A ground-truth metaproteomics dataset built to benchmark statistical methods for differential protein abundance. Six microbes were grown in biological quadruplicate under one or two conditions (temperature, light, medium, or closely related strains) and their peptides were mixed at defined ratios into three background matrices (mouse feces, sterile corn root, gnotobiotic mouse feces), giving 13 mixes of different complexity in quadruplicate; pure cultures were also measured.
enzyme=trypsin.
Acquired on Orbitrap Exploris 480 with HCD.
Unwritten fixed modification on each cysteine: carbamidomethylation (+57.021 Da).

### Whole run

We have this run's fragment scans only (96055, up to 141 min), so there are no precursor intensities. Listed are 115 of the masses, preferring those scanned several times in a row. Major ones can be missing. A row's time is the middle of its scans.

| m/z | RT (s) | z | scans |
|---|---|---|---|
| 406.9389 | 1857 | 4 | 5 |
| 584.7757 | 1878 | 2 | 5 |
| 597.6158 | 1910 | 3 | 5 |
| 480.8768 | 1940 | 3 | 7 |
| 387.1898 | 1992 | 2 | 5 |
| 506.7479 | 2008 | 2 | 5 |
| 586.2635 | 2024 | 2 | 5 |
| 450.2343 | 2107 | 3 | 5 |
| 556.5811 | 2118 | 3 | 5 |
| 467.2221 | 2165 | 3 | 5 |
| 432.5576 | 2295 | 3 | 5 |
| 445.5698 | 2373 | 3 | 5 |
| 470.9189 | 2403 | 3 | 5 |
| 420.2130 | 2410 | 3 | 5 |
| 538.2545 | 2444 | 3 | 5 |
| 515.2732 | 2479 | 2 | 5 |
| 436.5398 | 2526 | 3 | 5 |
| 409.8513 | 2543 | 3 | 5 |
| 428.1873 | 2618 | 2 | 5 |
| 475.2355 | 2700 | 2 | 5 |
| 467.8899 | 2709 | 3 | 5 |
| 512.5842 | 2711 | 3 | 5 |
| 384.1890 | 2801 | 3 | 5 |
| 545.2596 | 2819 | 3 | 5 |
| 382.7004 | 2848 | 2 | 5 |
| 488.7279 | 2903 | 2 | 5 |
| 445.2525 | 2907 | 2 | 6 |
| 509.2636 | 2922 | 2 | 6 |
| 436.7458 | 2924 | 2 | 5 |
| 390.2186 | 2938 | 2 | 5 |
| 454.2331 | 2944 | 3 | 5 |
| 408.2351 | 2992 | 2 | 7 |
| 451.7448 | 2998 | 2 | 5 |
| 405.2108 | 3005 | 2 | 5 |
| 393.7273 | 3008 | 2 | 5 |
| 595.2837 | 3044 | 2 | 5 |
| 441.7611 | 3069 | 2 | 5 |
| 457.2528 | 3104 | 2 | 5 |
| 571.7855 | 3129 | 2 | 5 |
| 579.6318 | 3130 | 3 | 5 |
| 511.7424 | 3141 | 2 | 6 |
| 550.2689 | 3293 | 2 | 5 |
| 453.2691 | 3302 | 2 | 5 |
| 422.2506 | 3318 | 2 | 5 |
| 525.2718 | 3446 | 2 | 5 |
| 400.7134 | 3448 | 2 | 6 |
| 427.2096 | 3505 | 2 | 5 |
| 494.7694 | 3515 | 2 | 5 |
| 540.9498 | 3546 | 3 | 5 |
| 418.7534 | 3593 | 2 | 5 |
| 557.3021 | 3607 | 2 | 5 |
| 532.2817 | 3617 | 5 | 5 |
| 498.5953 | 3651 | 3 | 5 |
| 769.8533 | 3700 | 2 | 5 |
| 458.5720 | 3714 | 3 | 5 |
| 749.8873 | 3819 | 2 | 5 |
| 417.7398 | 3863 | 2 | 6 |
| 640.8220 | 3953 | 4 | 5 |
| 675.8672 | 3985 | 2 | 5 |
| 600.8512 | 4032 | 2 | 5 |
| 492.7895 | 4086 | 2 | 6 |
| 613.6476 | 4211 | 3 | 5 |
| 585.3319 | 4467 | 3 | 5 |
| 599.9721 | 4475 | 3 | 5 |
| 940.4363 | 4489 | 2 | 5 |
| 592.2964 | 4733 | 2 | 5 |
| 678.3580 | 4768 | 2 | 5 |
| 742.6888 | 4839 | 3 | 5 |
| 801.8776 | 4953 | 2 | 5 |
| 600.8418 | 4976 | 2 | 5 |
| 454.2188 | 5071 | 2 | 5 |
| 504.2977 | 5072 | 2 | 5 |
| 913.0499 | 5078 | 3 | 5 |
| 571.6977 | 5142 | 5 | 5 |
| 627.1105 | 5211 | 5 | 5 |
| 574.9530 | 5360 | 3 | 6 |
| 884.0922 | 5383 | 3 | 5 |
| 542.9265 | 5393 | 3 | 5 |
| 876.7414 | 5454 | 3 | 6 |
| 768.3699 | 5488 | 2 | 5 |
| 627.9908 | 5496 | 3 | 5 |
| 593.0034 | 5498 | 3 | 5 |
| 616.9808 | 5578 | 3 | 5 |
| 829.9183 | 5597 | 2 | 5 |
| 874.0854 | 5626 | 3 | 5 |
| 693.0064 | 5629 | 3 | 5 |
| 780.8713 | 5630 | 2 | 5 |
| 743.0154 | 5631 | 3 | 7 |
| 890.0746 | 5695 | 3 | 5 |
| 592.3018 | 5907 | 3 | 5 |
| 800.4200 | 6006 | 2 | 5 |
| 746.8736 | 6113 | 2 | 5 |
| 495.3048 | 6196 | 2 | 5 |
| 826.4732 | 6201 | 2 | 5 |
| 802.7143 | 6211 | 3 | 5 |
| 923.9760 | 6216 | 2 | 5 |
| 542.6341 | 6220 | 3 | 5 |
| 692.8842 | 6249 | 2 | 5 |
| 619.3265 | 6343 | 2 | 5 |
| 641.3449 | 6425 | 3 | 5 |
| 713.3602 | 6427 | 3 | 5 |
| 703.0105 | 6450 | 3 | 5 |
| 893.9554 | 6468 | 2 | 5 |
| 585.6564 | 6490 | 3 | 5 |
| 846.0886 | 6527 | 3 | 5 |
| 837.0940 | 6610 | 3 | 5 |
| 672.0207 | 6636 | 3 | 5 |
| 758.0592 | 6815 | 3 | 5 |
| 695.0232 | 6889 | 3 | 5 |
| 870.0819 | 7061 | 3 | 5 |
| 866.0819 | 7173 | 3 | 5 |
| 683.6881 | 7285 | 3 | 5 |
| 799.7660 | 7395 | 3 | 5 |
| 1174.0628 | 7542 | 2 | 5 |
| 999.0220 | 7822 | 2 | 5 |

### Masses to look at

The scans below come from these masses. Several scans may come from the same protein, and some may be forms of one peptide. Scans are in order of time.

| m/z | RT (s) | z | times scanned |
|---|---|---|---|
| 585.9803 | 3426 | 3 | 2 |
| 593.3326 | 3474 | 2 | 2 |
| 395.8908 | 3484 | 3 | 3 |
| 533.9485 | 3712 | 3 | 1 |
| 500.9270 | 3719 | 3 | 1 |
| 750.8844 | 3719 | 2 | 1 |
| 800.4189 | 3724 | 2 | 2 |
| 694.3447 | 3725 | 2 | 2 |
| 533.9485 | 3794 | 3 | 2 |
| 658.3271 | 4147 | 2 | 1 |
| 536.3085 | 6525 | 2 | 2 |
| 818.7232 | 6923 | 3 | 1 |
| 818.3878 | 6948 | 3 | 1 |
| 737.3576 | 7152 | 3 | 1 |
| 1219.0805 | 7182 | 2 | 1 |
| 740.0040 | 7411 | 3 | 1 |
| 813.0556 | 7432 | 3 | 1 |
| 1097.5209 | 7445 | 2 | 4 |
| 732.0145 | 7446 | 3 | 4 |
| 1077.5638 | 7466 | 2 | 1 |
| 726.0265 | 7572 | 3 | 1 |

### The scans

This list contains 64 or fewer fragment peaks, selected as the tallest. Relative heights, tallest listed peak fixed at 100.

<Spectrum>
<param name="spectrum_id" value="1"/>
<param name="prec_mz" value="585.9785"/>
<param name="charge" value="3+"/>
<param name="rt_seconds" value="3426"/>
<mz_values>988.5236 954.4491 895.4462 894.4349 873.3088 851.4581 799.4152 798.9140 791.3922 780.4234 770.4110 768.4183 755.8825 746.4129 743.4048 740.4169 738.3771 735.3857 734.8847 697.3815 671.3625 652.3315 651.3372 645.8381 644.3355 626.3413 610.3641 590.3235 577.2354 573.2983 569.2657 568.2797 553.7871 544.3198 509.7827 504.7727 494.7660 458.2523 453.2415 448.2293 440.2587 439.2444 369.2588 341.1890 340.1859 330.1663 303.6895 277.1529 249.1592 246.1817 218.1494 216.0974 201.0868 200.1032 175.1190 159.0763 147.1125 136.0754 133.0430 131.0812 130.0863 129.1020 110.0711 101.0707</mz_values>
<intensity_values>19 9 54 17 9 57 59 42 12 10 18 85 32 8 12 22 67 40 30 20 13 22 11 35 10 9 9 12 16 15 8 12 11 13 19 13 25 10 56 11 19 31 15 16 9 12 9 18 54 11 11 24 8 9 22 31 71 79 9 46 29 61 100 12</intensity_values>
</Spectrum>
Interpretation: RVLPCAAHLSGQYGVK
Assignment confidence: 90%
Lower-ranked matches: n/a
Labelled peaks: [(147.1125, "y1"), (246.1817, "y2"), (651.3372, "y6"), (738.3771, "y7"), (851.4581, "y8"), (988.5236, "y9"), (494.7660, "y9 2+"), (369.2588, "b3"), (626.3413, "b5"), (697.3815, "b6"), (768.4183, "b7"), (453.2415, "b8 2+"), (509.7827, "b9 2+"), (645.8381, "b12 2+"), (755.8825, "b14 2+"), (129.1020, "y1-H2O"), (130.0863, "y1-NH3"), (340.1859, "b6-H2O 2+"), (573.2983, "b11-NH3 2+"), (740.4169, "a7"), (101.0707, "immonium Q"), (110.0711, "immonium H"), (133.0430, "immonium C(cam)"), (136.0754, "immonium Y")]

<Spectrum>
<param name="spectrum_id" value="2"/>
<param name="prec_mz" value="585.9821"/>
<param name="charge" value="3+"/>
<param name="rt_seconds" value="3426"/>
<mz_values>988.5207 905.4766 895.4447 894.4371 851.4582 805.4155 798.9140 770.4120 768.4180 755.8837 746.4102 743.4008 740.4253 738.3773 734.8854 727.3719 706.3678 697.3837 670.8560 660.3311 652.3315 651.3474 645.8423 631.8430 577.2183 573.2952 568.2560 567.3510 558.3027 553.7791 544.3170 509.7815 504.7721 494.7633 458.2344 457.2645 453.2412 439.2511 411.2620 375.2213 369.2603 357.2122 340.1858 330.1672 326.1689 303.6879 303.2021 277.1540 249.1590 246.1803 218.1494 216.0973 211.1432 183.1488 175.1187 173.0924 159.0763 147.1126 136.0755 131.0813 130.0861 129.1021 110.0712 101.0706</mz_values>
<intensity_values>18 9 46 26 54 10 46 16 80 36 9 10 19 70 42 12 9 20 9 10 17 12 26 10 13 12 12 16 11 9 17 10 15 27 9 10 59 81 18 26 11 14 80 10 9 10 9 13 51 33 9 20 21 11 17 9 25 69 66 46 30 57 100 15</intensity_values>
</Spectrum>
The same precursor as scan 1 and at about the same time. The peaks in common include that scan's b14 2+, y1, y2, y6, y7, y8, y9 and y9 2+.
Interpretation: RVLPCAAHLSGQYGVK
Assignment confidence: 99%
Lower-ranked matches: n/a
Labelled peaks: [(147.1126, "y1"), (246.1803, "y2"), (303.2021, "y3"), (651.3474, "y6"), (738.3773, "y7"), (851.4582, "y8"), (988.5207, "y9"), (494.7633, "y9 2+"), (369.2603, "b3"), (697.3837, "b6"), (768.4180, "b7"), (905.4766, "b8"), (453.2412, "b8 2+"), (509.7815, "b9 2+"), (645.8423, "b12 2+"), (727.3719, "b13 2+"), (755.8837, "b14 2+"), (805.4155, "b15 2+"), (129.1021, "y1-H2O"), (130.0861, "y1-NH3"), (340.1858, "b6-H2O 2+"), (573.2952, "b11-NH3 2+"), (740.4253, "a7"), (183.1488, "internal LP-CO"), (211.1432, "internal LP"), (101.0706, "immonium Q"), (110.0712, "immonium H"), (136.0755, "immonium Y")]

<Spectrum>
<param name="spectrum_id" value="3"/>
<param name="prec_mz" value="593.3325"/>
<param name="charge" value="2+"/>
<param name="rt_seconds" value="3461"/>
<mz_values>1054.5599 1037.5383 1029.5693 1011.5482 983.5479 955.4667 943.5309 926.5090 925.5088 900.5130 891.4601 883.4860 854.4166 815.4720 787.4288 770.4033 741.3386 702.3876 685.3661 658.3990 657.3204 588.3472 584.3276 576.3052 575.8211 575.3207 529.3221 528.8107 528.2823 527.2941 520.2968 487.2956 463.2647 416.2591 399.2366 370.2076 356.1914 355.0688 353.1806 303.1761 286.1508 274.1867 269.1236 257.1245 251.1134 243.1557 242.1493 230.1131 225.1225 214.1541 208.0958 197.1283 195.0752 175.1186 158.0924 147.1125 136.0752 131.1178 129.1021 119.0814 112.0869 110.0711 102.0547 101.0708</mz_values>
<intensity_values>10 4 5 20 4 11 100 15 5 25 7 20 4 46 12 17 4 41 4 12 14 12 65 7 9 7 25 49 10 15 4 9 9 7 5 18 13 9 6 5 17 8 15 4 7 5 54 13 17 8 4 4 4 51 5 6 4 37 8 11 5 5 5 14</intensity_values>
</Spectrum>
Interpretation: ERLEEIIQR
Assignment confidence: 99%
Lower-ranked matches: n/a
Labelled peaks: [(175.1186, "y1"), (303.1761, "y2"), (416.2591, "y3"), (787.4288, "y6"), (900.5130, "y7"), (528.8107, "y8 2+"), (286.1508, "b2"), (399.2366, "b3"), (528.2823, "b4"), (657.3204, "b5"), (770.4033, "b6"), (883.4860, "b7"), (1011.5482, "b8"), (158.0924, "y1-NH3"), (520.2968, "y8-NH3 2+"), (269.1236, "b2-NH3"), (102.0547, "a1"), (983.5479, "a8"), (584.3276, "parent-H2O 2+"), (101.0708, "immonium Q"), (112.0869, "immonium R-NH3")]

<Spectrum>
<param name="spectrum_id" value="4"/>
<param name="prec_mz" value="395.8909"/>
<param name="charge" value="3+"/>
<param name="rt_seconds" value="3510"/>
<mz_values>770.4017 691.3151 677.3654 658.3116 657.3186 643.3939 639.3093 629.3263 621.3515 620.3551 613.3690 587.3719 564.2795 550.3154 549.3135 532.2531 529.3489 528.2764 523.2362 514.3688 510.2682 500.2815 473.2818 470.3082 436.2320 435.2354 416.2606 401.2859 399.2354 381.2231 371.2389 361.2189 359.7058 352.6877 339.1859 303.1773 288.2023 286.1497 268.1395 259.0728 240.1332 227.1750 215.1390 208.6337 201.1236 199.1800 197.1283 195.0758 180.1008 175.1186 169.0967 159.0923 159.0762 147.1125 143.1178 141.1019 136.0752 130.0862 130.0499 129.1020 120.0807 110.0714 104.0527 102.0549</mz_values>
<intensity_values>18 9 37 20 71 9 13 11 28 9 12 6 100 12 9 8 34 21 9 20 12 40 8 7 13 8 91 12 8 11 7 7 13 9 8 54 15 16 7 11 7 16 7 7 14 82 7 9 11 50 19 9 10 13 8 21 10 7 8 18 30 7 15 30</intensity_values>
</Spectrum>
Same neutral mass as scan 3, at another charge. Recurring here: scan 3's b2, b3, b4, b5, b6, y1, y2 and y3.
Interpretation: ERLEEIIQR
Assignment confidence: 99%
Lower-ranked matches: n/a
Labelled peaks: [(175.1186, "y1"), (303.1773, "y2"), (416.2606, "y3"), (208.6337, "y3 2+"), (529.3489, "y4"), (286.1497, "b2"), (399.2354, "b3"), (528.2764, "b4"), (657.3186, "b5"), (770.4017, "b6"), (268.1395, "b2-H2O"), (381.2231, "b3-H2O"), (510.2682, "b4-H2O"), (639.3093, "b5-H2O"), (102.0549, "a1"), (371.2389, "a3"), (500.2815, "a4"), (629.3263, "a5")]

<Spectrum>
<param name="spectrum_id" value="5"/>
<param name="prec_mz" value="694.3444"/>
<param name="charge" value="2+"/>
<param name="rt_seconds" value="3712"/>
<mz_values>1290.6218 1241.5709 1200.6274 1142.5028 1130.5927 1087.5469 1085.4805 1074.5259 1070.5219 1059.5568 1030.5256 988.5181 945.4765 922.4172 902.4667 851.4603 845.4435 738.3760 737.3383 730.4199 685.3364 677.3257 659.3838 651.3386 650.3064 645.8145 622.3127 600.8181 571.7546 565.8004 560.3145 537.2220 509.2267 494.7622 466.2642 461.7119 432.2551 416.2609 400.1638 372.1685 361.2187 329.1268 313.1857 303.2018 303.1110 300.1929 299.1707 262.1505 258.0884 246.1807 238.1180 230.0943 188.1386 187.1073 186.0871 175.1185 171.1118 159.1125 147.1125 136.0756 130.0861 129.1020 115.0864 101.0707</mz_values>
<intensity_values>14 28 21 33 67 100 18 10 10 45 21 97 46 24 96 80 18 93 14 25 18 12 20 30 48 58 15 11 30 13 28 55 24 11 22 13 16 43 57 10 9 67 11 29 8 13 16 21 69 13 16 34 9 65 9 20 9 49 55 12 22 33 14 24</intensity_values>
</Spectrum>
Relative to scan 1, this peptide measures about 368.24 Da lighter. Recurring here: that scan's y1, y2, y6, y7, y8, y9 and y9 2+. Shifted by that mass, divided by the ion's charge: that scan's b12 2+ to 461.7119 (b9 2+ here), b14 2+ to 571.7546 (b11 2+ here).
Interpretation: PCAAHLSGQYGVK
Assignment confidence: 99%
Lower-ranked matches: n/a
Labelled peaks: [(147.1125, "y1"), (246.1807, "y2"), (303.2018, "y3"), (466.2642, "y4"), (651.3386, "y6"), (738.3760, "y7"), (851.4603, "y8"), (988.5181, "y9"), (494.7622, "y9 2+"), (1059.5568, "y10"), (1130.5927, "y11"), (565.8004, "y11 2+"), (1290.6218, "y12"), (645.8145, "y12 2+"), (258.0884, "b2"), (329.1268, "b3"), (400.1638, "b4"), (537.2220, "b5"), (650.3064, "b6"), (737.3383, "b7"), (922.4172, "b9"), (461.7119, "b9 2+"), (1085.4805, "b10"), (1142.5028, "b11"), (571.7546, "b11 2+"), (1241.5709, "b12"), (129.1020, "y1-H2O"), (130.0861, "y1-NH3"), (230.0943, "a2"), (372.1685, "a4"), (509.2267, "a5"), (622.3127, "a6"), (685.3364, "parent-H2O 2+"), (186.0871, "internal GQ"), (303.1110, "internal CAA"), (101.0707, "immonium Q"), (136.0756, "immonium Y")]

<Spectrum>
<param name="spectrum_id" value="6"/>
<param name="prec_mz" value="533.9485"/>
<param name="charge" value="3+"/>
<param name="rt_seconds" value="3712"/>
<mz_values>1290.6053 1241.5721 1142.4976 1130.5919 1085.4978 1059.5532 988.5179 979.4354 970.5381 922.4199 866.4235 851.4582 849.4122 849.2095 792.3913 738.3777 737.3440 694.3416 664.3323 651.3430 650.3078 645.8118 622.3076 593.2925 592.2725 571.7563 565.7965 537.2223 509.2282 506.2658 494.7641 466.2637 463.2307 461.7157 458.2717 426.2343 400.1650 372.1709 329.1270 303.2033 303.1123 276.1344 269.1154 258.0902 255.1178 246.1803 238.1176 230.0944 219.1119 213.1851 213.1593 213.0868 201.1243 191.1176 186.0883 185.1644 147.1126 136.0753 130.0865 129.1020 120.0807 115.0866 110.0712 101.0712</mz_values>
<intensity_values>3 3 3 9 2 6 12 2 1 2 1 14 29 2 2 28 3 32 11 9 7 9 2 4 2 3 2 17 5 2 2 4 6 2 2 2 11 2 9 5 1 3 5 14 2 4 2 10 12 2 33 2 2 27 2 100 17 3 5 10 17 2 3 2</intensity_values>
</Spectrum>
Compared with scan 1, this peptide measures about 156.09 Da lighter. Shared peaks include scan 1's y1, y2, y6, y7, y8, y9 and y9 2+.
Interpretation: VLPCAAHLSGQYGVK
Assignment confidence: 99%
Lower-ranked matches: n/a
Labelled peaks: [(147.1126, "y1"), (246.1803, "y2"), (303.2033, "y3"), (466.2637, "y4"), (651.3430, "y6"), (738.3777, "y7"), (851.4582, "y8"), (426.2343, "y8 2+"), (988.5179, "y9"), (494.7641, "y9 2+"), (1059.5532, "y10"), (1130.5919, "y11"), (565.7965, "y11 2+"), (645.8118, "y12 2+"), (694.3416, "y13 2+"), (463.2307, "y13 3+"), (213.1593, "b2"), (129.1020, "y1-H2O"), (130.0865, "y1-NH3"), (185.1644, "a2"), (186.0883, "internal GQ"), (201.1243, "internal LS"), (230.0944, "internal PC-CO"), (258.0902, "internal PC"), (303.1123, "internal CAA"), (329.1270, "internal PCA"), (400.1650, "internal PCAA"), (537.2223, "internal PCAAH"), (650.3078, "internal PCAAHL"), (101.0712, "immonium Q"), (110.0712, "immonium H"), (136.0753, "immonium Y")]
Looks chimeric with: AFGQASDMIK (2+), giving b2 219.1119, b3 276.1344, y4 506.2658, y5 593.2925, y6 664.3323, y7 792.3913, y8 849.4122

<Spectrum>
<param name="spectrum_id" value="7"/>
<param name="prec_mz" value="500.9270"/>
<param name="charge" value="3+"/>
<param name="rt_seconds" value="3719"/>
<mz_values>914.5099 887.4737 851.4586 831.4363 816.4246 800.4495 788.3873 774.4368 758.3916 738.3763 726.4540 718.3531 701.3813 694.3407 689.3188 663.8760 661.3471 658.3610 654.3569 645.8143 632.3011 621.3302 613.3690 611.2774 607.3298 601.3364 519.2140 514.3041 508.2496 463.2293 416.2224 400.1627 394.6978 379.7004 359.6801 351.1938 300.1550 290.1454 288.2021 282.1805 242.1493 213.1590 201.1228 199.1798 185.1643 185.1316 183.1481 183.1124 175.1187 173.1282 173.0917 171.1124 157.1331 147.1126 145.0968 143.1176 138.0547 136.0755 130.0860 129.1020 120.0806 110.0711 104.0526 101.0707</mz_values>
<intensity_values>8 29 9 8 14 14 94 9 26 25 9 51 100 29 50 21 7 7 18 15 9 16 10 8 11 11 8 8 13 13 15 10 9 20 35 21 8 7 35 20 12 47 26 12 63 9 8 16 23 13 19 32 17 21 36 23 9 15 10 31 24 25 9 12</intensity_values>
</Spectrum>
Against scan 6, the neutral mass is about 99.06 Da lighter. Recurring here: scan 6's y1, y7, y8, y12 2+, y13 2+ and y13 3+.
Interpretation: LPCAAHLSGQYGVK
Assignment confidence: 85%
Lower-ranked matches: n/a
Labelled peaks: [(147.1126, "y1"), (738.3763, "y7"), (851.4586, "y8"), (645.8143, "y12 2+"), (694.3407, "y13 2+"), (463.2293, "y13 3+"), (129.1020, "y1-H2O"), (130.0860, "y1-NH3"), (632.3011, "b6-H2O"), (183.1481, "a2"), (101.0707, "immonium Q"), (110.0711, "immonium H"), (136.0755, "immonium Y")]

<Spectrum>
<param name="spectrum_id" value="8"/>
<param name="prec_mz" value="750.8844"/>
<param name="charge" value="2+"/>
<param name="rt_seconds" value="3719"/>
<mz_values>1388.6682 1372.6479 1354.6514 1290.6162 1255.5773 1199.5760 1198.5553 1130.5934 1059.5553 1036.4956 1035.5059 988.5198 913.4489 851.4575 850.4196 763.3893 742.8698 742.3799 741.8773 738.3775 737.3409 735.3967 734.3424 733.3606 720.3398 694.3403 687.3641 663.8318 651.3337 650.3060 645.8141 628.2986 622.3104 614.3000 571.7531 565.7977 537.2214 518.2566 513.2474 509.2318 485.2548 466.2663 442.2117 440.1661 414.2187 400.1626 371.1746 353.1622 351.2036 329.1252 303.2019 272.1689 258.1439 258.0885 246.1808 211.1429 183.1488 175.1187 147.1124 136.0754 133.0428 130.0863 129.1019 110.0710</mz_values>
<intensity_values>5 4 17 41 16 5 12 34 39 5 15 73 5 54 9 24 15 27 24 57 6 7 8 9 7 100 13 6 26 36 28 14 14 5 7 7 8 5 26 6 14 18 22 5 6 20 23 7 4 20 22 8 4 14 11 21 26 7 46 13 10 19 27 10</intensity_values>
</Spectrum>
Same neutral mass as scan 7, at another charge and at about the same time. Shared peaks include scan 7's y1, y7, y8, y12 2+ and y13 2+.
Interpretation: LPCAAHLSGQYGVK
Assignment confidence: 99%
Lower-ranked matches: n/a
Labelled peaks: [(147.1124, "y1"), (246.1808, "y2"), (303.2019, "y3"), (466.2663, "y4"), (651.3337, "y6"), (738.3775, "y7"), (851.4575, "y8"), (988.5198, "y9"), (1059.5553, "y10"), (1130.5934, "y11"), (565.7977, "y11 2+"), (1290.6162, "y12"), (645.8141, "y12 2+"), (694.3403, "y13 2+"), (211.1429, "b2"), (371.1746, "b3"), (442.2117, "b4"), (513.2474, "b5"), (650.3060, "b6"), (763.3893, "b7"), (850.4196, "b8"), (1035.5059, "b10"), (518.2566, "b10 2+"), (1198.5553, "b11"), (1255.5773, "b12"), (628.2986, "b12 2+"), (1354.6514, "b13"), (129.1019, "y1-H2O"), (130.0863, "y1-NH3"), (353.1622, "b3-H2O"), (183.1488, "a2"), (414.2187, "a4"), (485.2548, "a5"), (622.3104, "a6"), (735.3967, "a7"), (741.8773, "parent-H2O 2+"), (742.3799, "parent-NH3 2+"), (258.0885, "internal PC"), (258.1439, "internal LSG"), (329.1252, "internal PCA"), (400.1626, "internal PCAA"), (440.1661, "internal CAAH"), (537.2214, "internal PCAAH"), (110.0710, "immonium H"), (133.0428, "immonium C(cam)"), (136.0754, "immonium Y")]

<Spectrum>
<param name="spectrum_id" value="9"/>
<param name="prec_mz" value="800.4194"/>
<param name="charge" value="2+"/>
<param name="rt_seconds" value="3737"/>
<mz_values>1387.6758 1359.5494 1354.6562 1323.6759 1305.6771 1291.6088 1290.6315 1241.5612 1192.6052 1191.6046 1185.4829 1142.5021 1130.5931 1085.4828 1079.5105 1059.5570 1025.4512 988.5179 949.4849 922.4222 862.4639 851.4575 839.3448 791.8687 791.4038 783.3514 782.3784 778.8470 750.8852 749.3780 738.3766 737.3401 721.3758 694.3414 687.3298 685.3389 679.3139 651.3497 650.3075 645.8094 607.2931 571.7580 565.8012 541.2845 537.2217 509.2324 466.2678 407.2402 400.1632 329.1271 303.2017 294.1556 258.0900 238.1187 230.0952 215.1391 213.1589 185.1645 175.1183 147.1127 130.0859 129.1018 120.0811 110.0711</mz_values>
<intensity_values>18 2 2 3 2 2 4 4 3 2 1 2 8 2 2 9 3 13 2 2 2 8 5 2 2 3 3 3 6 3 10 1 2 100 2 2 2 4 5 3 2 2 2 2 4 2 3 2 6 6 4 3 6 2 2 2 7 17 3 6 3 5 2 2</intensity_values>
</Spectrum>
The same neutral mass as scan 6, at another charge and at about the same time. Shared peaks include that scan's y7, y8, y9, y10, y11, y11 2+, y12 2+ and y13 2+.
Interpretation: VLPCAAHLSGQYGVK
Assignment confidence: 99%
Lower-ranked matches: n/a
Labelled peaks: [(147.1127, "y1"), (303.2017, "y3"), (466.2678, "y4"), (651.3497, "y6"), (738.3766, "y7"), (851.4575, "y8"), (988.5179, "y9"), (1059.5570, "y10"), (1130.5931, "y11"), (565.8012, "y11 2+"), (1290.6315, "y12"), (645.8094, "y12 2+"), (1387.6758, "y13"), (694.3414, "y13 2+"), (750.8852, "y14 2+"), (213.1589, "b2"), (541.2845, "b5"), (749.3780, "b7"), (862.4639, "b8"), (949.4849, "b9"), (1354.6562, "b13"), (129.1018, "y1-H2O"), (130.0859, "y1-NH3"), (685.3389, "y13-H2O 2+"), (185.1645, "a2"), (721.3758, "a7"), (791.4038, "parent-H2O 2+"), (230.0952, "internal PC-CO"), (258.0900, "internal PC"), (329.1271, "internal PCA"), (400.1632, "internal PCAA"), (537.2217, "internal PCAAH"), (650.3075, "internal PCAAHL"), (110.0711, "immonium H")]
Looks chimeric with: EISSCSVCGDFQGR (2+), giving y1 175.1183, y6 679.3139, y7 839.3448, y9 1025.4512, y10 1185.4829

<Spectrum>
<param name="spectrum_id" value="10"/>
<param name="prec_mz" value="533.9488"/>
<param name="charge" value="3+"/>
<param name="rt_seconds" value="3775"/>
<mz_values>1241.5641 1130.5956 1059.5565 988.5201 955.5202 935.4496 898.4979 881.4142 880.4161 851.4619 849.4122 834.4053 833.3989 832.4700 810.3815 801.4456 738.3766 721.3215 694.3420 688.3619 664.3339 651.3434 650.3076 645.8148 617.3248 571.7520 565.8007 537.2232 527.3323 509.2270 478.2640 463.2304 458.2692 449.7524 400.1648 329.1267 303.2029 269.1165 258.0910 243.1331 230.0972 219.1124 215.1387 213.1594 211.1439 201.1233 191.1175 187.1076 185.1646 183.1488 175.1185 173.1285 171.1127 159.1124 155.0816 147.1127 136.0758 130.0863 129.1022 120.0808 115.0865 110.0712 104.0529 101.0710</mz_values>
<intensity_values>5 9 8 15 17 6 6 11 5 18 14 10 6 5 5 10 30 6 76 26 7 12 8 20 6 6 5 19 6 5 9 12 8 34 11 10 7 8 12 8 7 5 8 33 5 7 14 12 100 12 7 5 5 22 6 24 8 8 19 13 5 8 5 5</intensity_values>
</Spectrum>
The same neutral mass as scan 9, at another charge. Shared peaks include scan 9's y7, y8, y9, y10, y11, y11 2+, y12 2+ and y13 2+.
Interpretation: VLPCAAHLSGQYGVK
Assignment confidence: 99%
Lower-ranked matches: n/a
Labelled peaks: [(147.1127, "y1"), (303.2029, "y3"), (651.3434, "y6"), (738.3766, "y7"), (851.4619, "y8"), (988.5201, "y9"), (1059.5565, "y10"), (1130.5956, "y11"), (565.8007, "y11 2+"), (645.8148, "y12 2+"), (694.3420, "y13 2+"), (463.2304, "y13 3+"), (213.1594, "b2"), (129.1022, "y1-H2O"), (130.0863, "y1-NH3"), (185.1646, "a2"), (173.1285, "internal LS-CO"), (183.1488, "internal LP-CO"), (201.1233, "internal LS"), (211.1439, "internal LP"), (230.0972, "internal PC-CO"), (258.0910, "internal PC"), (329.1267, "internal PCA"), (400.1648, "internal PCAA"), (537.2232, "internal PCAAH"), (650.3076, "internal PCAAHL"), (101.0710, "immonium Q"), (110.0712, "immonium H"), (136.0758, "immonium Y")]
Looks chimeric with: IGPIADNLQK (2+), giving b2 171.1127, y5 617.3248, y6 688.3619, y7 801.4456, y8 898.4979, y9 955.5202

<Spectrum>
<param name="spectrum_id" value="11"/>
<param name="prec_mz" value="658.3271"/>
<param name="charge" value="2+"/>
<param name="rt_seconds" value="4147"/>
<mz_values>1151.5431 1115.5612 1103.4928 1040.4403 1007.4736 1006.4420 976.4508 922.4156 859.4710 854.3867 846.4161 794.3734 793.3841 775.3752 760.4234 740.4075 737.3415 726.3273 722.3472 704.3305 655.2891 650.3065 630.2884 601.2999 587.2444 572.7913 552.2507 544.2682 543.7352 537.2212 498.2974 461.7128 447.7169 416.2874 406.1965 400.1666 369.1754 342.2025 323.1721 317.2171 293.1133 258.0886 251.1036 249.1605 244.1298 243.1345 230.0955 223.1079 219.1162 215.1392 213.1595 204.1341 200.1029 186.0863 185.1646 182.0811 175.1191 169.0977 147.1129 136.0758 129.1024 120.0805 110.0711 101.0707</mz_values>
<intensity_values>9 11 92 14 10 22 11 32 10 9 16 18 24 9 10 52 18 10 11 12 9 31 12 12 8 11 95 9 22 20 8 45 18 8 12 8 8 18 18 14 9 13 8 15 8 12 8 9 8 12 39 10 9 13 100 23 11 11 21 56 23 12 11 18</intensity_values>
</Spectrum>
Against scan 6, this peptide measures about 284.18 Da lighter. The peaks in common include that scan's b2. Shifted by that mass, divided by the ion's charge: that scan's y4 to 182.0811 (y1 here), y9 to 704.3305 (y6 here), y10 to 775.3752 (y7 here), y11 to 846.4161 (y8 here), y13 2+ to 552.2507 (y10 2+ here).
Interpretation: VLPCAAHLSGQY
Assignment confidence: 99%
Lower-ranked matches: n/a
Labelled peaks: [(182.0811, "y1"), (704.3305, "y6"), (775.3752, "y7"), (846.4161, "y8"), (1006.4420, "y9"), (1103.4928, "y10"), (552.2507, "y10 2+"), (213.1595, "b2"), (293.1133, "y2-NH3"), (543.7352, "y10-NH3 2+"), (185.1646, "a2"), (186.0863, "internal GQ"), (230.0955, "internal PC-CO"), (258.0886, "internal PC"), (400.1666, "internal PCAA"), (537.2212, "internal PCAAH"), (650.3065, "internal PCAAHL"), (101.0707, "immonium Q"), (110.0711, "immonium H"), (136.0758, "immonium Y")]

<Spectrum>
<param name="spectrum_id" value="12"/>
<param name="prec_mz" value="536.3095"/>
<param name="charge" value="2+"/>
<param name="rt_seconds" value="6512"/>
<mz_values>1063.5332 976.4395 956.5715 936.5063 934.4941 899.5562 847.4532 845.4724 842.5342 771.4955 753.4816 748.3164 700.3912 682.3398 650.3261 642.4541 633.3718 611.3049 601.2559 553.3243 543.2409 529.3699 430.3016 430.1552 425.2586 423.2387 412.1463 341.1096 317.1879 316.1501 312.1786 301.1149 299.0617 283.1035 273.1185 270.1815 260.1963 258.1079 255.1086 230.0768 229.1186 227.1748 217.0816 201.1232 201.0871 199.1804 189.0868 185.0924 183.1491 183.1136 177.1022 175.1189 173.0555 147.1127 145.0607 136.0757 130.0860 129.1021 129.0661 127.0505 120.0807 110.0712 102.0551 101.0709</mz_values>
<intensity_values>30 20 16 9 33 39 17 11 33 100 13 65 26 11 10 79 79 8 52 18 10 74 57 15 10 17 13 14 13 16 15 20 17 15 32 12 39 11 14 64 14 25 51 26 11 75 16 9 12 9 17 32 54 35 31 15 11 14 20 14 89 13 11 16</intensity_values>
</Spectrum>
Interpretation: DGGAEIVGLLK
Assignment confidence: 90%
Lower-ranked matches: n/a
Labelled peaks: [(147.1127, "y1"), (260.1963, "y2"), (430.3016, "y4"), (529.3699, "y5"), (642.4541, "y6"), (771.4955, "y7"), (842.5342, "y8"), (899.5562, "y9"), (956.5715, "y10"), (173.0555, "b2"), (230.0768, "b3"), (301.1149, "b4"), (430.1552, "b5"), (543.2409, "b6"), (129.1021, "y1-H2O"), (130.0860, "y1-NH3"), (753.4816, "y7-H2O"), (283.1035, "b4-H2O"), (412.1463, "b5-H2O"), (145.0607, "a2"), (273.1185, "a4"), (101.0709, "internal GA-CO"), (129.0661, "internal GA"), (201.0871, "internal AE"), (258.1079, "internal GAE"), (270.1815, "internal IVG"), (102.0551, "immonium E")]
Looks chimeric with: ILSEVESFFQIHR (3+), giving y1 175.1189, b2 227.1748, y2 312.1786, y3 425.2586, y5 700.3912, y6 847.4532, y7 934.4941, y8 1063.5332

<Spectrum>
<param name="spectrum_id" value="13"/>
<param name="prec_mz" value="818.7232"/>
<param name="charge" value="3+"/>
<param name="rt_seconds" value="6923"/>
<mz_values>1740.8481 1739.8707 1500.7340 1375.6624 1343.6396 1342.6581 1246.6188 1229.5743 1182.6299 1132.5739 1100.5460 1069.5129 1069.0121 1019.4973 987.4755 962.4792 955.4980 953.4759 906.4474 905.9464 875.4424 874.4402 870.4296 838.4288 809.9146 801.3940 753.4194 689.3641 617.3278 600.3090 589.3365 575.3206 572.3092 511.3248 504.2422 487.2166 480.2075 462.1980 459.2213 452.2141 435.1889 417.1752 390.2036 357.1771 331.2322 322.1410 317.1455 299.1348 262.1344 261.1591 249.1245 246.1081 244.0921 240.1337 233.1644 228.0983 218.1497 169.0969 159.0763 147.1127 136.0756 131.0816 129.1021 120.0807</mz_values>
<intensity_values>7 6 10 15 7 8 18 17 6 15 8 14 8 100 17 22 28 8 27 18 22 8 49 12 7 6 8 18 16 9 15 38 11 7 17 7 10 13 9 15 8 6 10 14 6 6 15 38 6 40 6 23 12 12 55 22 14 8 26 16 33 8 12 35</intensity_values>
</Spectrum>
Interpretation: TGSAYYAPAASAIEM(ox)AESYLKDK at M+1
Assignment confidence: 99%
Lower-ranked matches: n/a
Labelled peaks: [(147.1127, "y1"), (753.4194, "y6"), (1229.5743, "y10"), (1342.6581, "y11"), (1500.7340, "y13"), (1739.8707, "y16"), (870.4296, "y16 2+"), (905.9464, "y17 2+"), (987.4755, "y18 2+"), (1069.0121, "y19 2+"), (159.0763, "b2"), (246.1081, "b3"), (317.1455, "b4"), (480.2075, "b5"), (129.1021, "y1-H2O"), (838.4288, "y16-CH4SO 2+"), (228.0983, "b3-H2O"), (299.1348, "b4-H2O"), (462.1980, "b5-H2O"), (131.0816, "a2"), (452.2141, "a5"), (240.1337, "internal APA"), (322.1410, "internal SAY"), (136.0756, "immonium Y"), (906.4474, "y17 2+ iso1"), (1069.5129, "y19 2+ iso1")]

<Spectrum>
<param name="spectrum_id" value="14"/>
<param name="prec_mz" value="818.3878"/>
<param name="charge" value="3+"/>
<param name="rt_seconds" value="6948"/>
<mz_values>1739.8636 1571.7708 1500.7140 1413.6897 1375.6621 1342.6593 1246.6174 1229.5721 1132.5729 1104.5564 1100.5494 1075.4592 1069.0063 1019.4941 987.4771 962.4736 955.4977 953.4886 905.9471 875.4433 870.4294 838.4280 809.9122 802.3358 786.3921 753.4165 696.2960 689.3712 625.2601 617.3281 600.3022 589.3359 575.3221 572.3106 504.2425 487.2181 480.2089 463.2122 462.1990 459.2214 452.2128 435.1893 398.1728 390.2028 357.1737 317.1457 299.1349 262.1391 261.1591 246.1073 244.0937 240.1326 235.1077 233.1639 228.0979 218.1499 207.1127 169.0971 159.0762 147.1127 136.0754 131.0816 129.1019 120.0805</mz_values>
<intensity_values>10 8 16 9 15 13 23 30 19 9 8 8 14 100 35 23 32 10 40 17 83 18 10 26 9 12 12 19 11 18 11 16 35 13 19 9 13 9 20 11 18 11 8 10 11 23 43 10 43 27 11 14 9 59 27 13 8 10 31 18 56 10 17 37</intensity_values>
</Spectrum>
Interpretation: TGSAYYAPAASAIEM(ox)AESYLKDK
Assignment confidence: 99%
Lower-ranked matches: n/a
Labelled peaks: [(147.1127, "y1"), (262.1391, "y2"), (753.4165, "y6"), (953.4886, "y8"), (1229.5721, "y10"), (1342.6593, "y11"), (1413.6897, "y12"), (1500.7140, "y13"), (1571.7708, "y14"), (786.3921, "y14 2+"), (1739.8636, "y16"), (870.4294, "y16 2+"), (905.9471, "y17 2+"), (987.4771, "y18 2+"), (1069.0063, "y19 2+"), (159.0762, "b2"), (246.1073, "b3"), (317.1457, "b4"), (480.2089, "b5"), (129.1019, "y1-H2O"), (838.4280, "y16-CH4SO 2+"), (228.0979, "b3-H2O"), (299.1349, "b4-H2O"), (462.1990, "b5-H2O"), (625.2601, "b6-H2O"), (696.2960, "b7-H2O"), (131.0816, "a2"), (452.2128, "a5"), (169.0971, "internal AP"), (207.1127, "internal AY-CO"), (235.1077, "internal AY"), (240.1326, "internal APA"), (398.1728, "internal AYY"), (136.0754, "immonium Y")]
Looks chimeric with: FLENLGSWNPM(ox)LAK (2+), giving y2 218.1499, b2 261.1591, b3 390.2028, b4 504.2425, y5 575.3221, b5 617.3281, y7 875.4433, y8 962.4736, y9 1019.4941, y11 1246.6174, y12 1375.6621

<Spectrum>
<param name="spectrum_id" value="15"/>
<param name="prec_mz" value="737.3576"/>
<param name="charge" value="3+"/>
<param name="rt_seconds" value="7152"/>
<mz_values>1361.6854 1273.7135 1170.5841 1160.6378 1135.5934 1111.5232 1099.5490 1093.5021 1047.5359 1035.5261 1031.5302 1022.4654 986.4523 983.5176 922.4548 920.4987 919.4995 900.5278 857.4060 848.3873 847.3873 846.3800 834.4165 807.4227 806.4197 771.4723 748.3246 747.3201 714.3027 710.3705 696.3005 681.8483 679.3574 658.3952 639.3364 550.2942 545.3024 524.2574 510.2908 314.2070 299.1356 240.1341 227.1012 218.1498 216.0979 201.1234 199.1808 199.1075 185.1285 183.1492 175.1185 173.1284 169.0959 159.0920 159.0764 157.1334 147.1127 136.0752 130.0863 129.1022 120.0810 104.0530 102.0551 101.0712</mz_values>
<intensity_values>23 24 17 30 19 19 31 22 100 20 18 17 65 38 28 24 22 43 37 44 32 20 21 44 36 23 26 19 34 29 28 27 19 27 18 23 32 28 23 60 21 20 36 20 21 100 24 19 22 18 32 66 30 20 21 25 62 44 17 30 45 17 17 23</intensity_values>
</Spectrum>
Compared with scan 14, this peptide measures about 243.09 Da lighter. Shared peaks include that scan's b2 and y1. Moved by the same mass: scan 14's y11 to 1099.5490 (y9 here), y12 to 1170.5841 (y10 here).
Interpretation: TGSAYYAPAASAIEM(ox)AESYLK
Assignment confidence: 90%
Lower-ranked matches: n/a
Labelled peaks: [(147.1127, "y1"), (510.2908, "y4"), (639.3364, "y5"), (710.3705, "y6"), (857.4060, "y7"), (986.4523, "y8"), (1099.5490, "y9"), (1170.5841, "y10"), (159.0764, "b2"), (714.3027, "b7"), (129.1022, "y1-H2O"), (130.0863, "y1-NH3"), (922.4548, "y8-CH4SO"), (299.1356, "b4-H2O"), (696.3005, "b7-H2O"), (1022.4654, "b11-H2O"), (1093.5021, "b12-H2O"), (216.0979, "internal GSA"), (240.1341, "internal APA"), (102.0551, "immonium E"), (104.0530, "immonium M"), (136.0752, "immonium Y")]

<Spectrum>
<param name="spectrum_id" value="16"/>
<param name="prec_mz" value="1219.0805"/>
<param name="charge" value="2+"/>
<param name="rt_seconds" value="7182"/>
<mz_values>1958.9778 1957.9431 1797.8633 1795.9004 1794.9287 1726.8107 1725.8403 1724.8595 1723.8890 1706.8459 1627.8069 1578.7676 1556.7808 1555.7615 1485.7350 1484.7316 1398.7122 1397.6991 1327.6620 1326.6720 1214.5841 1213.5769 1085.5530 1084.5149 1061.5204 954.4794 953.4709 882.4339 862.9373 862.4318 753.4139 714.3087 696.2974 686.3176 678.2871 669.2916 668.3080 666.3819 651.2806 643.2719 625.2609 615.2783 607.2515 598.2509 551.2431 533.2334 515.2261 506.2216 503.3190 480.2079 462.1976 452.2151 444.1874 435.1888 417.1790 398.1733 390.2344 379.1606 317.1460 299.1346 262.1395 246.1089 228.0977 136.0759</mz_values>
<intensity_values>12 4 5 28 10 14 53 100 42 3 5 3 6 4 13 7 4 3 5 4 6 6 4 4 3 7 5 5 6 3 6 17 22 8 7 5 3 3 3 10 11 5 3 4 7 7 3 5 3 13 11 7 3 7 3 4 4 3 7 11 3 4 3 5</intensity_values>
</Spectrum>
Relative to scan 14, this peptide measures about 16.00 Da lighter. Shared peaks include scan 14's b3, b4, b5, y2 and y6. Moved by the same mass: that scan's y10 to 1213.5769, y11 to 1326.6720, y12 to 1397.6991, y13 to 1484.7316, y14 to 1555.7615.
Interpretation: TGSAYYAPAASAIEMAESYLKDK
Assignment confidence: 99%
Lower-ranked matches: n/a
Labelled peaks: [(262.1395, "y2"), (390.2344, "y3"), (503.3190, "y4"), (666.3819, "y5"), (753.4139, "y6"), (1213.5769, "y10"), (1326.6720, "y11"), (1397.6991, "y12"), (1484.7316, "y13"), (1555.7615, "y14"), (862.4318, "y16 2+"), (1957.9431, "y18"), (246.1089, "b3"), (317.1460, "b4"), (480.2079, "b5"), (643.2719, "b6"), (714.3087, "b7"), (228.0977, "b3-H2O"), (299.1346, "b4-H2O"), (462.1976, "b5-H2O"), (625.2609, "b6-H2O"), (696.2974, "b7-H2O"), (452.2151, "a5"), (615.2783, "a6"), (686.3176, "a7"), (379.1606, "internal GSAY"), (398.1733, "internal AYY"), (136.0759, "immonium Y"), (1214.5841, "y10 iso1"), (1398.7122, "y12 iso1")]

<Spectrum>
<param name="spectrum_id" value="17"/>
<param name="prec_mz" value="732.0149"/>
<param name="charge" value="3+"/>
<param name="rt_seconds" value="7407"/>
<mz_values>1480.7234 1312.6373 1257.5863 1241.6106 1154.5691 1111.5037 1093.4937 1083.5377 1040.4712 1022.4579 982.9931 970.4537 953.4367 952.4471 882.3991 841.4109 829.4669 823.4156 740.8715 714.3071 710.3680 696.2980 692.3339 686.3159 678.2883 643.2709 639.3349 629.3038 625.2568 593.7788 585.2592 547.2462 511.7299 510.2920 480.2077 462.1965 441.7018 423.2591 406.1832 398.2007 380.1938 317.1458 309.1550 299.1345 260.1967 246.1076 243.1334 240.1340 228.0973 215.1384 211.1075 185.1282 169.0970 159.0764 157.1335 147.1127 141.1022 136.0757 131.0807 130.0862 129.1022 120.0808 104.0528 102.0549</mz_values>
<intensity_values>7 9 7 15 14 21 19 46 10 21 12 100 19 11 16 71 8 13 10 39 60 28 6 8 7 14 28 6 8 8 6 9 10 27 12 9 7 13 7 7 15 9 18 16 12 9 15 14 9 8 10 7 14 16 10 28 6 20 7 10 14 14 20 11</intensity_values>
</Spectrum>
Against scan 15, the neutral mass is about 16.03 Da lighter. Shared peaks include scan 15's b2, b7, y1, y4, y5 and y6. Shifted by that mass: scan 15's y9 to 1083.5377, y10 to 1154.5691.
Interpretation: TGSAYYAPAASAIEMAESYLK
Assignment confidence: 99%
Lower-ranked matches: n/a
Labelled peaks: [(147.1127, "y1"), (260.1967, "y2"), (423.2591, "y3"), (510.2920, "y4"), (639.3349, "y5"), (710.3680, "y6"), (841.4109, "y7"), (970.4537, "y8"), (1083.5377, "y9"), (1154.5691, "y10"), (1241.6106, "y11"), (1312.6373, "y12"), (1480.7234, "y14"), (740.8715, "y14 2+"), (159.0764, "b2"), (246.1076, "b3"), (317.1458, "b4"), (480.2077, "b5"), (643.2709, "b6"), (714.3071, "b7"), (882.3991, "b9"), (953.4367, "b10"), (1040.4712, "b11"), (1111.5037, "b12"), (129.1022, "y1-H2O"), (130.0862, "y1-NH3"), (952.4471, "y8-H2O"), (228.0973, "b3-H2O"), (299.1345, "b4-H2O"), (462.1965, "b5-H2O"), (625.2568, "b6-H2O"), (696.2980, "b7-H2O"), (1022.4579, "b11-H2O"), (1093.4937, "b12-H2O"), (131.0807, "a2"), (686.3159, "a7"), (141.1022, "internal AP-CO"), (157.1335, "internal AI-CO"), (169.0970, "internal AP"), (185.1282, "internal AI"), (215.1384, "internal IE-CO"), (240.1340, "internal APA"), (243.1334, "internal IE"), (398.2007, "internal PAASA"), (102.0549, "immonium E"), (104.0528, "immonium M"), (136.0757, "immonium Y")]

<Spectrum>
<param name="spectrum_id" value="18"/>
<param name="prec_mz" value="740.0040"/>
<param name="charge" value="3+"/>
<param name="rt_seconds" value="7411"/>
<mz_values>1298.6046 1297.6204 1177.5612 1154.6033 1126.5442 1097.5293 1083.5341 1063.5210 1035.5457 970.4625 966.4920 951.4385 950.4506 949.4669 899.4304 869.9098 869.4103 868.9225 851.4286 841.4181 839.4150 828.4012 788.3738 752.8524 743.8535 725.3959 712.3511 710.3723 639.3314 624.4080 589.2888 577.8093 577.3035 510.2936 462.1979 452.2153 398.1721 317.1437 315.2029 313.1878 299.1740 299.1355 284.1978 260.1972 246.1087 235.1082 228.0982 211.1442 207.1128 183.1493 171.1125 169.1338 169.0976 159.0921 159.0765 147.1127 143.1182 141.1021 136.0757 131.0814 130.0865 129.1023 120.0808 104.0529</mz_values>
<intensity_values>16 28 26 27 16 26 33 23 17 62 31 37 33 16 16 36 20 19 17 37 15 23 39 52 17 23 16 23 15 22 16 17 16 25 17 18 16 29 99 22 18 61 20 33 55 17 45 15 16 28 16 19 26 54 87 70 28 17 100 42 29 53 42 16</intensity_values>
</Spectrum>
Interpretation: unknown

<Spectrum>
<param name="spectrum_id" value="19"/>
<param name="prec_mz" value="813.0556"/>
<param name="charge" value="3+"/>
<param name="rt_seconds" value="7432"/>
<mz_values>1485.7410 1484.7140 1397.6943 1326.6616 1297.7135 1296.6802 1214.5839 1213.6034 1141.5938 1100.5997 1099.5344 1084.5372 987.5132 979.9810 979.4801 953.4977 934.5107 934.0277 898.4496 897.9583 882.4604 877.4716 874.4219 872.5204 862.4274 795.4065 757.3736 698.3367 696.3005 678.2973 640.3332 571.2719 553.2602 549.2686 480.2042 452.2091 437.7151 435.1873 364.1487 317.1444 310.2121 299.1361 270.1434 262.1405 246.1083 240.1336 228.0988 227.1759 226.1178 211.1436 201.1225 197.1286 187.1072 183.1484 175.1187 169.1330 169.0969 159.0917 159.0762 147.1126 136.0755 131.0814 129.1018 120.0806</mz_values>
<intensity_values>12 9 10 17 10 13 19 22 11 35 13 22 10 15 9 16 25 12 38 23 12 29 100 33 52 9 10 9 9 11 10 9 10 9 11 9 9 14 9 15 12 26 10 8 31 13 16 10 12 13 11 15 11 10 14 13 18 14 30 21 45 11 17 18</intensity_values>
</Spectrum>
The same neutral mass as scan 16, in a different charge state, but 4 min later. Shared peaks include scan 16's b3, b4, b5, y2, y11, y12, y13 and y16 2+.
Interpretation: TGSAYYAPAASAIEMAESYLKDK
Assignment confidence: 99%
Lower-ranked matches: n/a
Labelled peaks: [(147.1126, "y1"), (262.1405, "y2"), (882.4604, "y7"), (953.4977, "y8"), (1084.5372, "y9"), (1326.6616, "y11"), (1397.6943, "y12"), (1484.7140, "y13"), (862.4274, "y16 2+"), (897.9583, "y17 2+"), (979.4801, "y18 2+"), (159.0762, "b2"), (246.1083, "b3"), (317.1444, "b4"), (480.2042, "b5"), (129.1018, "y1-H2O"), (187.1072, "y3-NH3 2+"), (228.0988, "b3-H2O"), (299.1361, "b4-H2O"), (696.3005, "b7-H2O"), (131.0814, "a2"), (240.1336, "internal APA"), (136.0755, "immonium Y"), (979.9810, "y18 2+ iso1")]

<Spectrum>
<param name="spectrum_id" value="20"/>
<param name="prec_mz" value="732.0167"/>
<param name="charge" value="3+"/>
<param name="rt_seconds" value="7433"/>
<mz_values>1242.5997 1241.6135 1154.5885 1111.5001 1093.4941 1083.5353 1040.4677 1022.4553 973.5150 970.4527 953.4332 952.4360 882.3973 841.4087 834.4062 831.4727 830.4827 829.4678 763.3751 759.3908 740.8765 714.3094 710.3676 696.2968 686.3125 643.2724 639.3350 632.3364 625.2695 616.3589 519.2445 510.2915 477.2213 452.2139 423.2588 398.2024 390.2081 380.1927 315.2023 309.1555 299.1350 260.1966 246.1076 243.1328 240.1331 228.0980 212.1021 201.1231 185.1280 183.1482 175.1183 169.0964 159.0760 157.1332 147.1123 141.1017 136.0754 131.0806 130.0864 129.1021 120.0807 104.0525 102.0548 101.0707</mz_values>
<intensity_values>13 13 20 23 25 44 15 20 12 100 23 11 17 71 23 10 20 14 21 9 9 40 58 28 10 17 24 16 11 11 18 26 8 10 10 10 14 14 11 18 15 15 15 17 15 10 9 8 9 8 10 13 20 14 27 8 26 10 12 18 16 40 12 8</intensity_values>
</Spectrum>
Same precursor as scan 17 and at about the same time. Recurring here: scan 17's y4, y5, y6, y7, y8, y9, y11 and y14 2+.
Interpretation: TGSAYYAPAASAIEMAESYLK
Assignment confidence: 99%
Lower-ranked matches: n/a
Labelled peaks: [(147.1123, "y1"), (260.1966, "y2"), (423.2588, "y3"), (510.2915, "y4"), (639.3350, "y5"), (710.3676, "y6"), (841.4087, "y7"), (970.4527, "y8"), (1083.5353, "y9"), (1241.6135, "y11"), (740.8765, "y14 2+"), (159.0760, "b2"), (246.1076, "b3"), (643.2724, "b6"), (714.3094, "b7"), (882.3973, "b9"), (953.4332, "b10"), (1040.4677, "b11"), (1111.5001, "b12"), (129.1021, "y1-H2O"), (130.0864, "y1-NH3"), (952.4360, "y8-H2O"), (477.2213, "y8-NH3 2+"), (228.0980, "b3-H2O"), (299.1350, "b4-H2O"), (696.2968, "b7-H2O"), (1022.4553, "b11-H2O"), (1093.4941, "b12-H2O"), (131.0806, "a2"), (686.3125, "a7"), (141.1017, "internal AP-CO"), (157.1332, "internal AI-CO"), (169.0964, "internal AP"), (185.1280, "internal AI"), (240.1331, "internal APA"), (243.1328, "internal IE"), (398.2024, "internal PAASA"), (102.0548, "immonium E"), (104.0525, "immonium M"), (136.0754, "immonium Y")]

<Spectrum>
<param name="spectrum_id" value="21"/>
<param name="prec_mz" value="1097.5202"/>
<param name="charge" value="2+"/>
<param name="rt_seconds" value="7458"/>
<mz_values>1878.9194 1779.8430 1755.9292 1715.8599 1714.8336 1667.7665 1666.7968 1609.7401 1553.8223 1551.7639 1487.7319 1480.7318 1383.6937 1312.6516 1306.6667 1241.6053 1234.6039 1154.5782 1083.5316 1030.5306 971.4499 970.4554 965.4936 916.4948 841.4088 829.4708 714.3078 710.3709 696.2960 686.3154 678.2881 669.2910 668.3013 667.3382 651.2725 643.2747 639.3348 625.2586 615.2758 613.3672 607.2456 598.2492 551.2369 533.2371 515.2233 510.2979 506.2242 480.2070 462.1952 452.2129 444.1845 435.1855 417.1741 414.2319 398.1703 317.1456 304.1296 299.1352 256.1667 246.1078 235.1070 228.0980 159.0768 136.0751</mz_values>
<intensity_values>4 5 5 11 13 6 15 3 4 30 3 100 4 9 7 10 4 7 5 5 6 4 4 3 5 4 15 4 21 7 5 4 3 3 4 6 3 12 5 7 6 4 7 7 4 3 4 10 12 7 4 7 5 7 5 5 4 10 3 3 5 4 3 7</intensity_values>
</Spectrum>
The same neutral mass as scan 20, in a different charge state and at about the same time. Recurring here: scan 20's b7, y4, y5, y6, y7, y8, y9 and y11.
Interpretation: TGSAYYAPAASAIEMAESYLK
Assignment confidence: 99%
Lower-ranked matches: n/a
Labelled peaks: [(510.2979, "y4"), (639.3348, "y5"), (710.3709, "y6"), (841.4088, "y7"), (970.4554, "y8"), (1083.5316, "y9"), (1154.5782, "y10"), (1241.6053, "y11"), (1312.6516, "y12"), (1383.6937, "y13"), (1480.7318, "y14"), (1551.7639, "y15"), (1714.8336, "y16"), (159.0768, "b2"), (246.1078, "b3"), (317.1456, "b4"), (480.2070, "b5"), (643.2747, "b6"), (714.3078, "b7"), (228.0980, "b3-H2O"), (299.1352, "b4-H2O"), (462.1952, "b5-H2O"), (625.2586, "b6-H2O"), (696.2960, "b7-H2O"), (452.2129, "a5"), (615.2758, "a6"), (686.3154, "a7"), (235.1070, "internal AY"), (398.1703, "internal AYY"), (136.0751, "immonium Y")]

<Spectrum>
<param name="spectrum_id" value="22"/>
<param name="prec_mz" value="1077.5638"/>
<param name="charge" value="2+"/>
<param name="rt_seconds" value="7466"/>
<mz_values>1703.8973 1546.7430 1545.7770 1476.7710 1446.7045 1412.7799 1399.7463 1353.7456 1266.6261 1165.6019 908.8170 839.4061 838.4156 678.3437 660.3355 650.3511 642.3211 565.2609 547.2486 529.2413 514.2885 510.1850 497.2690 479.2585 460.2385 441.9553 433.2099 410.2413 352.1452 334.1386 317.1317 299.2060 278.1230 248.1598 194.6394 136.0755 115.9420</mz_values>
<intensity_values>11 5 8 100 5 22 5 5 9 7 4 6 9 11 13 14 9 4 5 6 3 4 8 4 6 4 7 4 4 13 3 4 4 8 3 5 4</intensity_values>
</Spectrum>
Interpretation: YSTVGGIPLTDLVTM(ox)GWVTK
Assignment confidence: 90%
Lower-ranked matches: n/a
Labelled peaks: [(248.1598, "y2"), (838.4156, "y7"), (1266.6261, "y11"), (1476.7710, "y13"), (1703.8973, "y16"), (352.1452, "b3"), (565.2609, "b6"), (678.3437, "b7"), (1412.7799, "y13-CH4SO"), (334.1386, "b3-H2O"), (433.2099, "b4-H2O"), (547.2486, "b6-H2O"), (660.3355, "b7-H2O"), (1399.7463, "b14-H2O"), (650.3511, "a7"), (136.0755, "immonium Y")]

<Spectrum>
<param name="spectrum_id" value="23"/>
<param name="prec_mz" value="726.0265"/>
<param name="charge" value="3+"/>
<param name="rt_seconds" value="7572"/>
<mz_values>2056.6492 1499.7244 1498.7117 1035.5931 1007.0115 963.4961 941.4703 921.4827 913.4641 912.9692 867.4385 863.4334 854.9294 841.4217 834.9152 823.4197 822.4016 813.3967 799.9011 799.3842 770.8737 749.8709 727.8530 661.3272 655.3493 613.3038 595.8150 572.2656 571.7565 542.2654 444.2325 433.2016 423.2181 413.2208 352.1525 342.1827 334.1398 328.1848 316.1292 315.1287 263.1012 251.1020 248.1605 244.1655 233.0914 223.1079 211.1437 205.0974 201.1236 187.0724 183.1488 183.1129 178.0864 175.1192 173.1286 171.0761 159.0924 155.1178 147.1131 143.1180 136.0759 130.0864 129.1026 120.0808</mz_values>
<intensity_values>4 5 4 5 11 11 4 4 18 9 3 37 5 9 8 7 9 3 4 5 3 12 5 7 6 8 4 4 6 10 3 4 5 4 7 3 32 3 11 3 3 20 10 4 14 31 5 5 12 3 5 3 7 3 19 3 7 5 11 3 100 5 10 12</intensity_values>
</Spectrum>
Compared with scan 22, this peptide measures about 21.94 Da heavier. Recurring here: that scan's b3 and y2. Moved by the same mass: that scan's y13 to 1498.7117.
Interpretation: YSTVGGIPLTDLVTMGWVTK with a calcium ion in place of two protons (+37.947 Da) (unlocalised)
Assignment confidence: 90%
Lower-ranked matches: n/a
Labelled peaks: [(147.1131, "y1"), (248.1605, "y2"), (822.4016, "y7"), (921.4827, "y8"), (1498.7117, "y13"), (749.8709, "y13 2+"), (834.9152, "y15 2+"), (863.4334, "y16 2+"), (912.9692, "y17 2+"), (963.4961, "y18 2+"), (1007.0115, "y19 2+"), (251.1020, "b2"), (352.1525, "b3"), (129.1026, "y1-H2O"), (130.0864, "y1-NH3"), (854.9294, "y16-NH3 2+"), (233.0914, "b2-H2O"), (334.1398, "b3-H2O"), (433.2016, "b4-H2O"), (223.1079, "a2"), (173.1286, "internal TV-CO"), (183.1129, "internal TV-H2O"), (183.1488, "internal IP-CO"), (201.1236, "internal TV"), (211.1437, "internal IP"), (136.0759, "immonium Y"), (159.0924, "immonium W"), (913.4641, "y17 2+ iso1"), (1499.7244, "y13 iso1")]

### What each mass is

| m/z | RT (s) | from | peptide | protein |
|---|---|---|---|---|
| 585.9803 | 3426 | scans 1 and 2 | RVLPCAAHLSGQYGVK | mdh |
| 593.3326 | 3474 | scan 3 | ERLEEIIQR | mdh |
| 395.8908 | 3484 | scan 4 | ERLEEIIQR | mdh |
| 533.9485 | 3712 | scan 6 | VLPCAAHLSGQYGVK | mdh |
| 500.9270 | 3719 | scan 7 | LPCAAHLSGQYGVK | mdh |
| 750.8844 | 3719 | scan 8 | LPCAAHLSGQYGVK | mdh |
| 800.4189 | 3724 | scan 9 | VLPCAAHLSGQYGVK | mdh |
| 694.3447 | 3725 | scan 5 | PCAAHLSGQYGVK | mdh |
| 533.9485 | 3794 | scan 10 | VLPCAAHLSGQYGVK | mdh |
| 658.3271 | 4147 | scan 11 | VLPCAAHLSGQY | mdh |
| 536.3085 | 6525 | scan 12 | DGGAEIVGLLK | mdh |
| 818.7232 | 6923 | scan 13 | TGSAYYAPAASAIEM(ox)AESYLKDK at M+1 | mdh |
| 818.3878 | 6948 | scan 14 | TGSAYYAPAASAIEM(ox)AESYLKDK | mdh |
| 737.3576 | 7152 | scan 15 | TGSAYYAPAASAIEM(ox)AESYLK | mdh |
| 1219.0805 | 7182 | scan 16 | TGSAYYAPAASAIEMAESYLKDK | mdh |
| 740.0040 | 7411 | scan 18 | not assigned | - |
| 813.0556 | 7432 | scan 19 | TGSAYYAPAASAIEMAESYLKDK | mdh |
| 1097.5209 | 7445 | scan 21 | TGSAYYAPAASAIEMAESYLK | mdh |
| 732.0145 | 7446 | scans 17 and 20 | TGSAYYAPAASAIEMAESYLK | mdh |
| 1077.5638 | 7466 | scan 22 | YSTVGGIPLTDLVTM(ox)GWVTK | mdh |
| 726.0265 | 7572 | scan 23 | YSTVGGIPLTDLVTMGWVTK plus a calcium ion in place of two protons (+37.947 Da), site not determined | mdh |

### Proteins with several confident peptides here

- Scans 1, 2, 3, 4, 5, 6, 7, 8, 9, 10, 11, 12, 13, 14, 15, 16, 17, 19, 20, 21, 22 and 23: 10 peptides of Malate dehydrogenase (mdh, O33525, Rhizobium johnstonii). These scans cover residues 186-214, 217-250 and 252-267 of its 320 residues.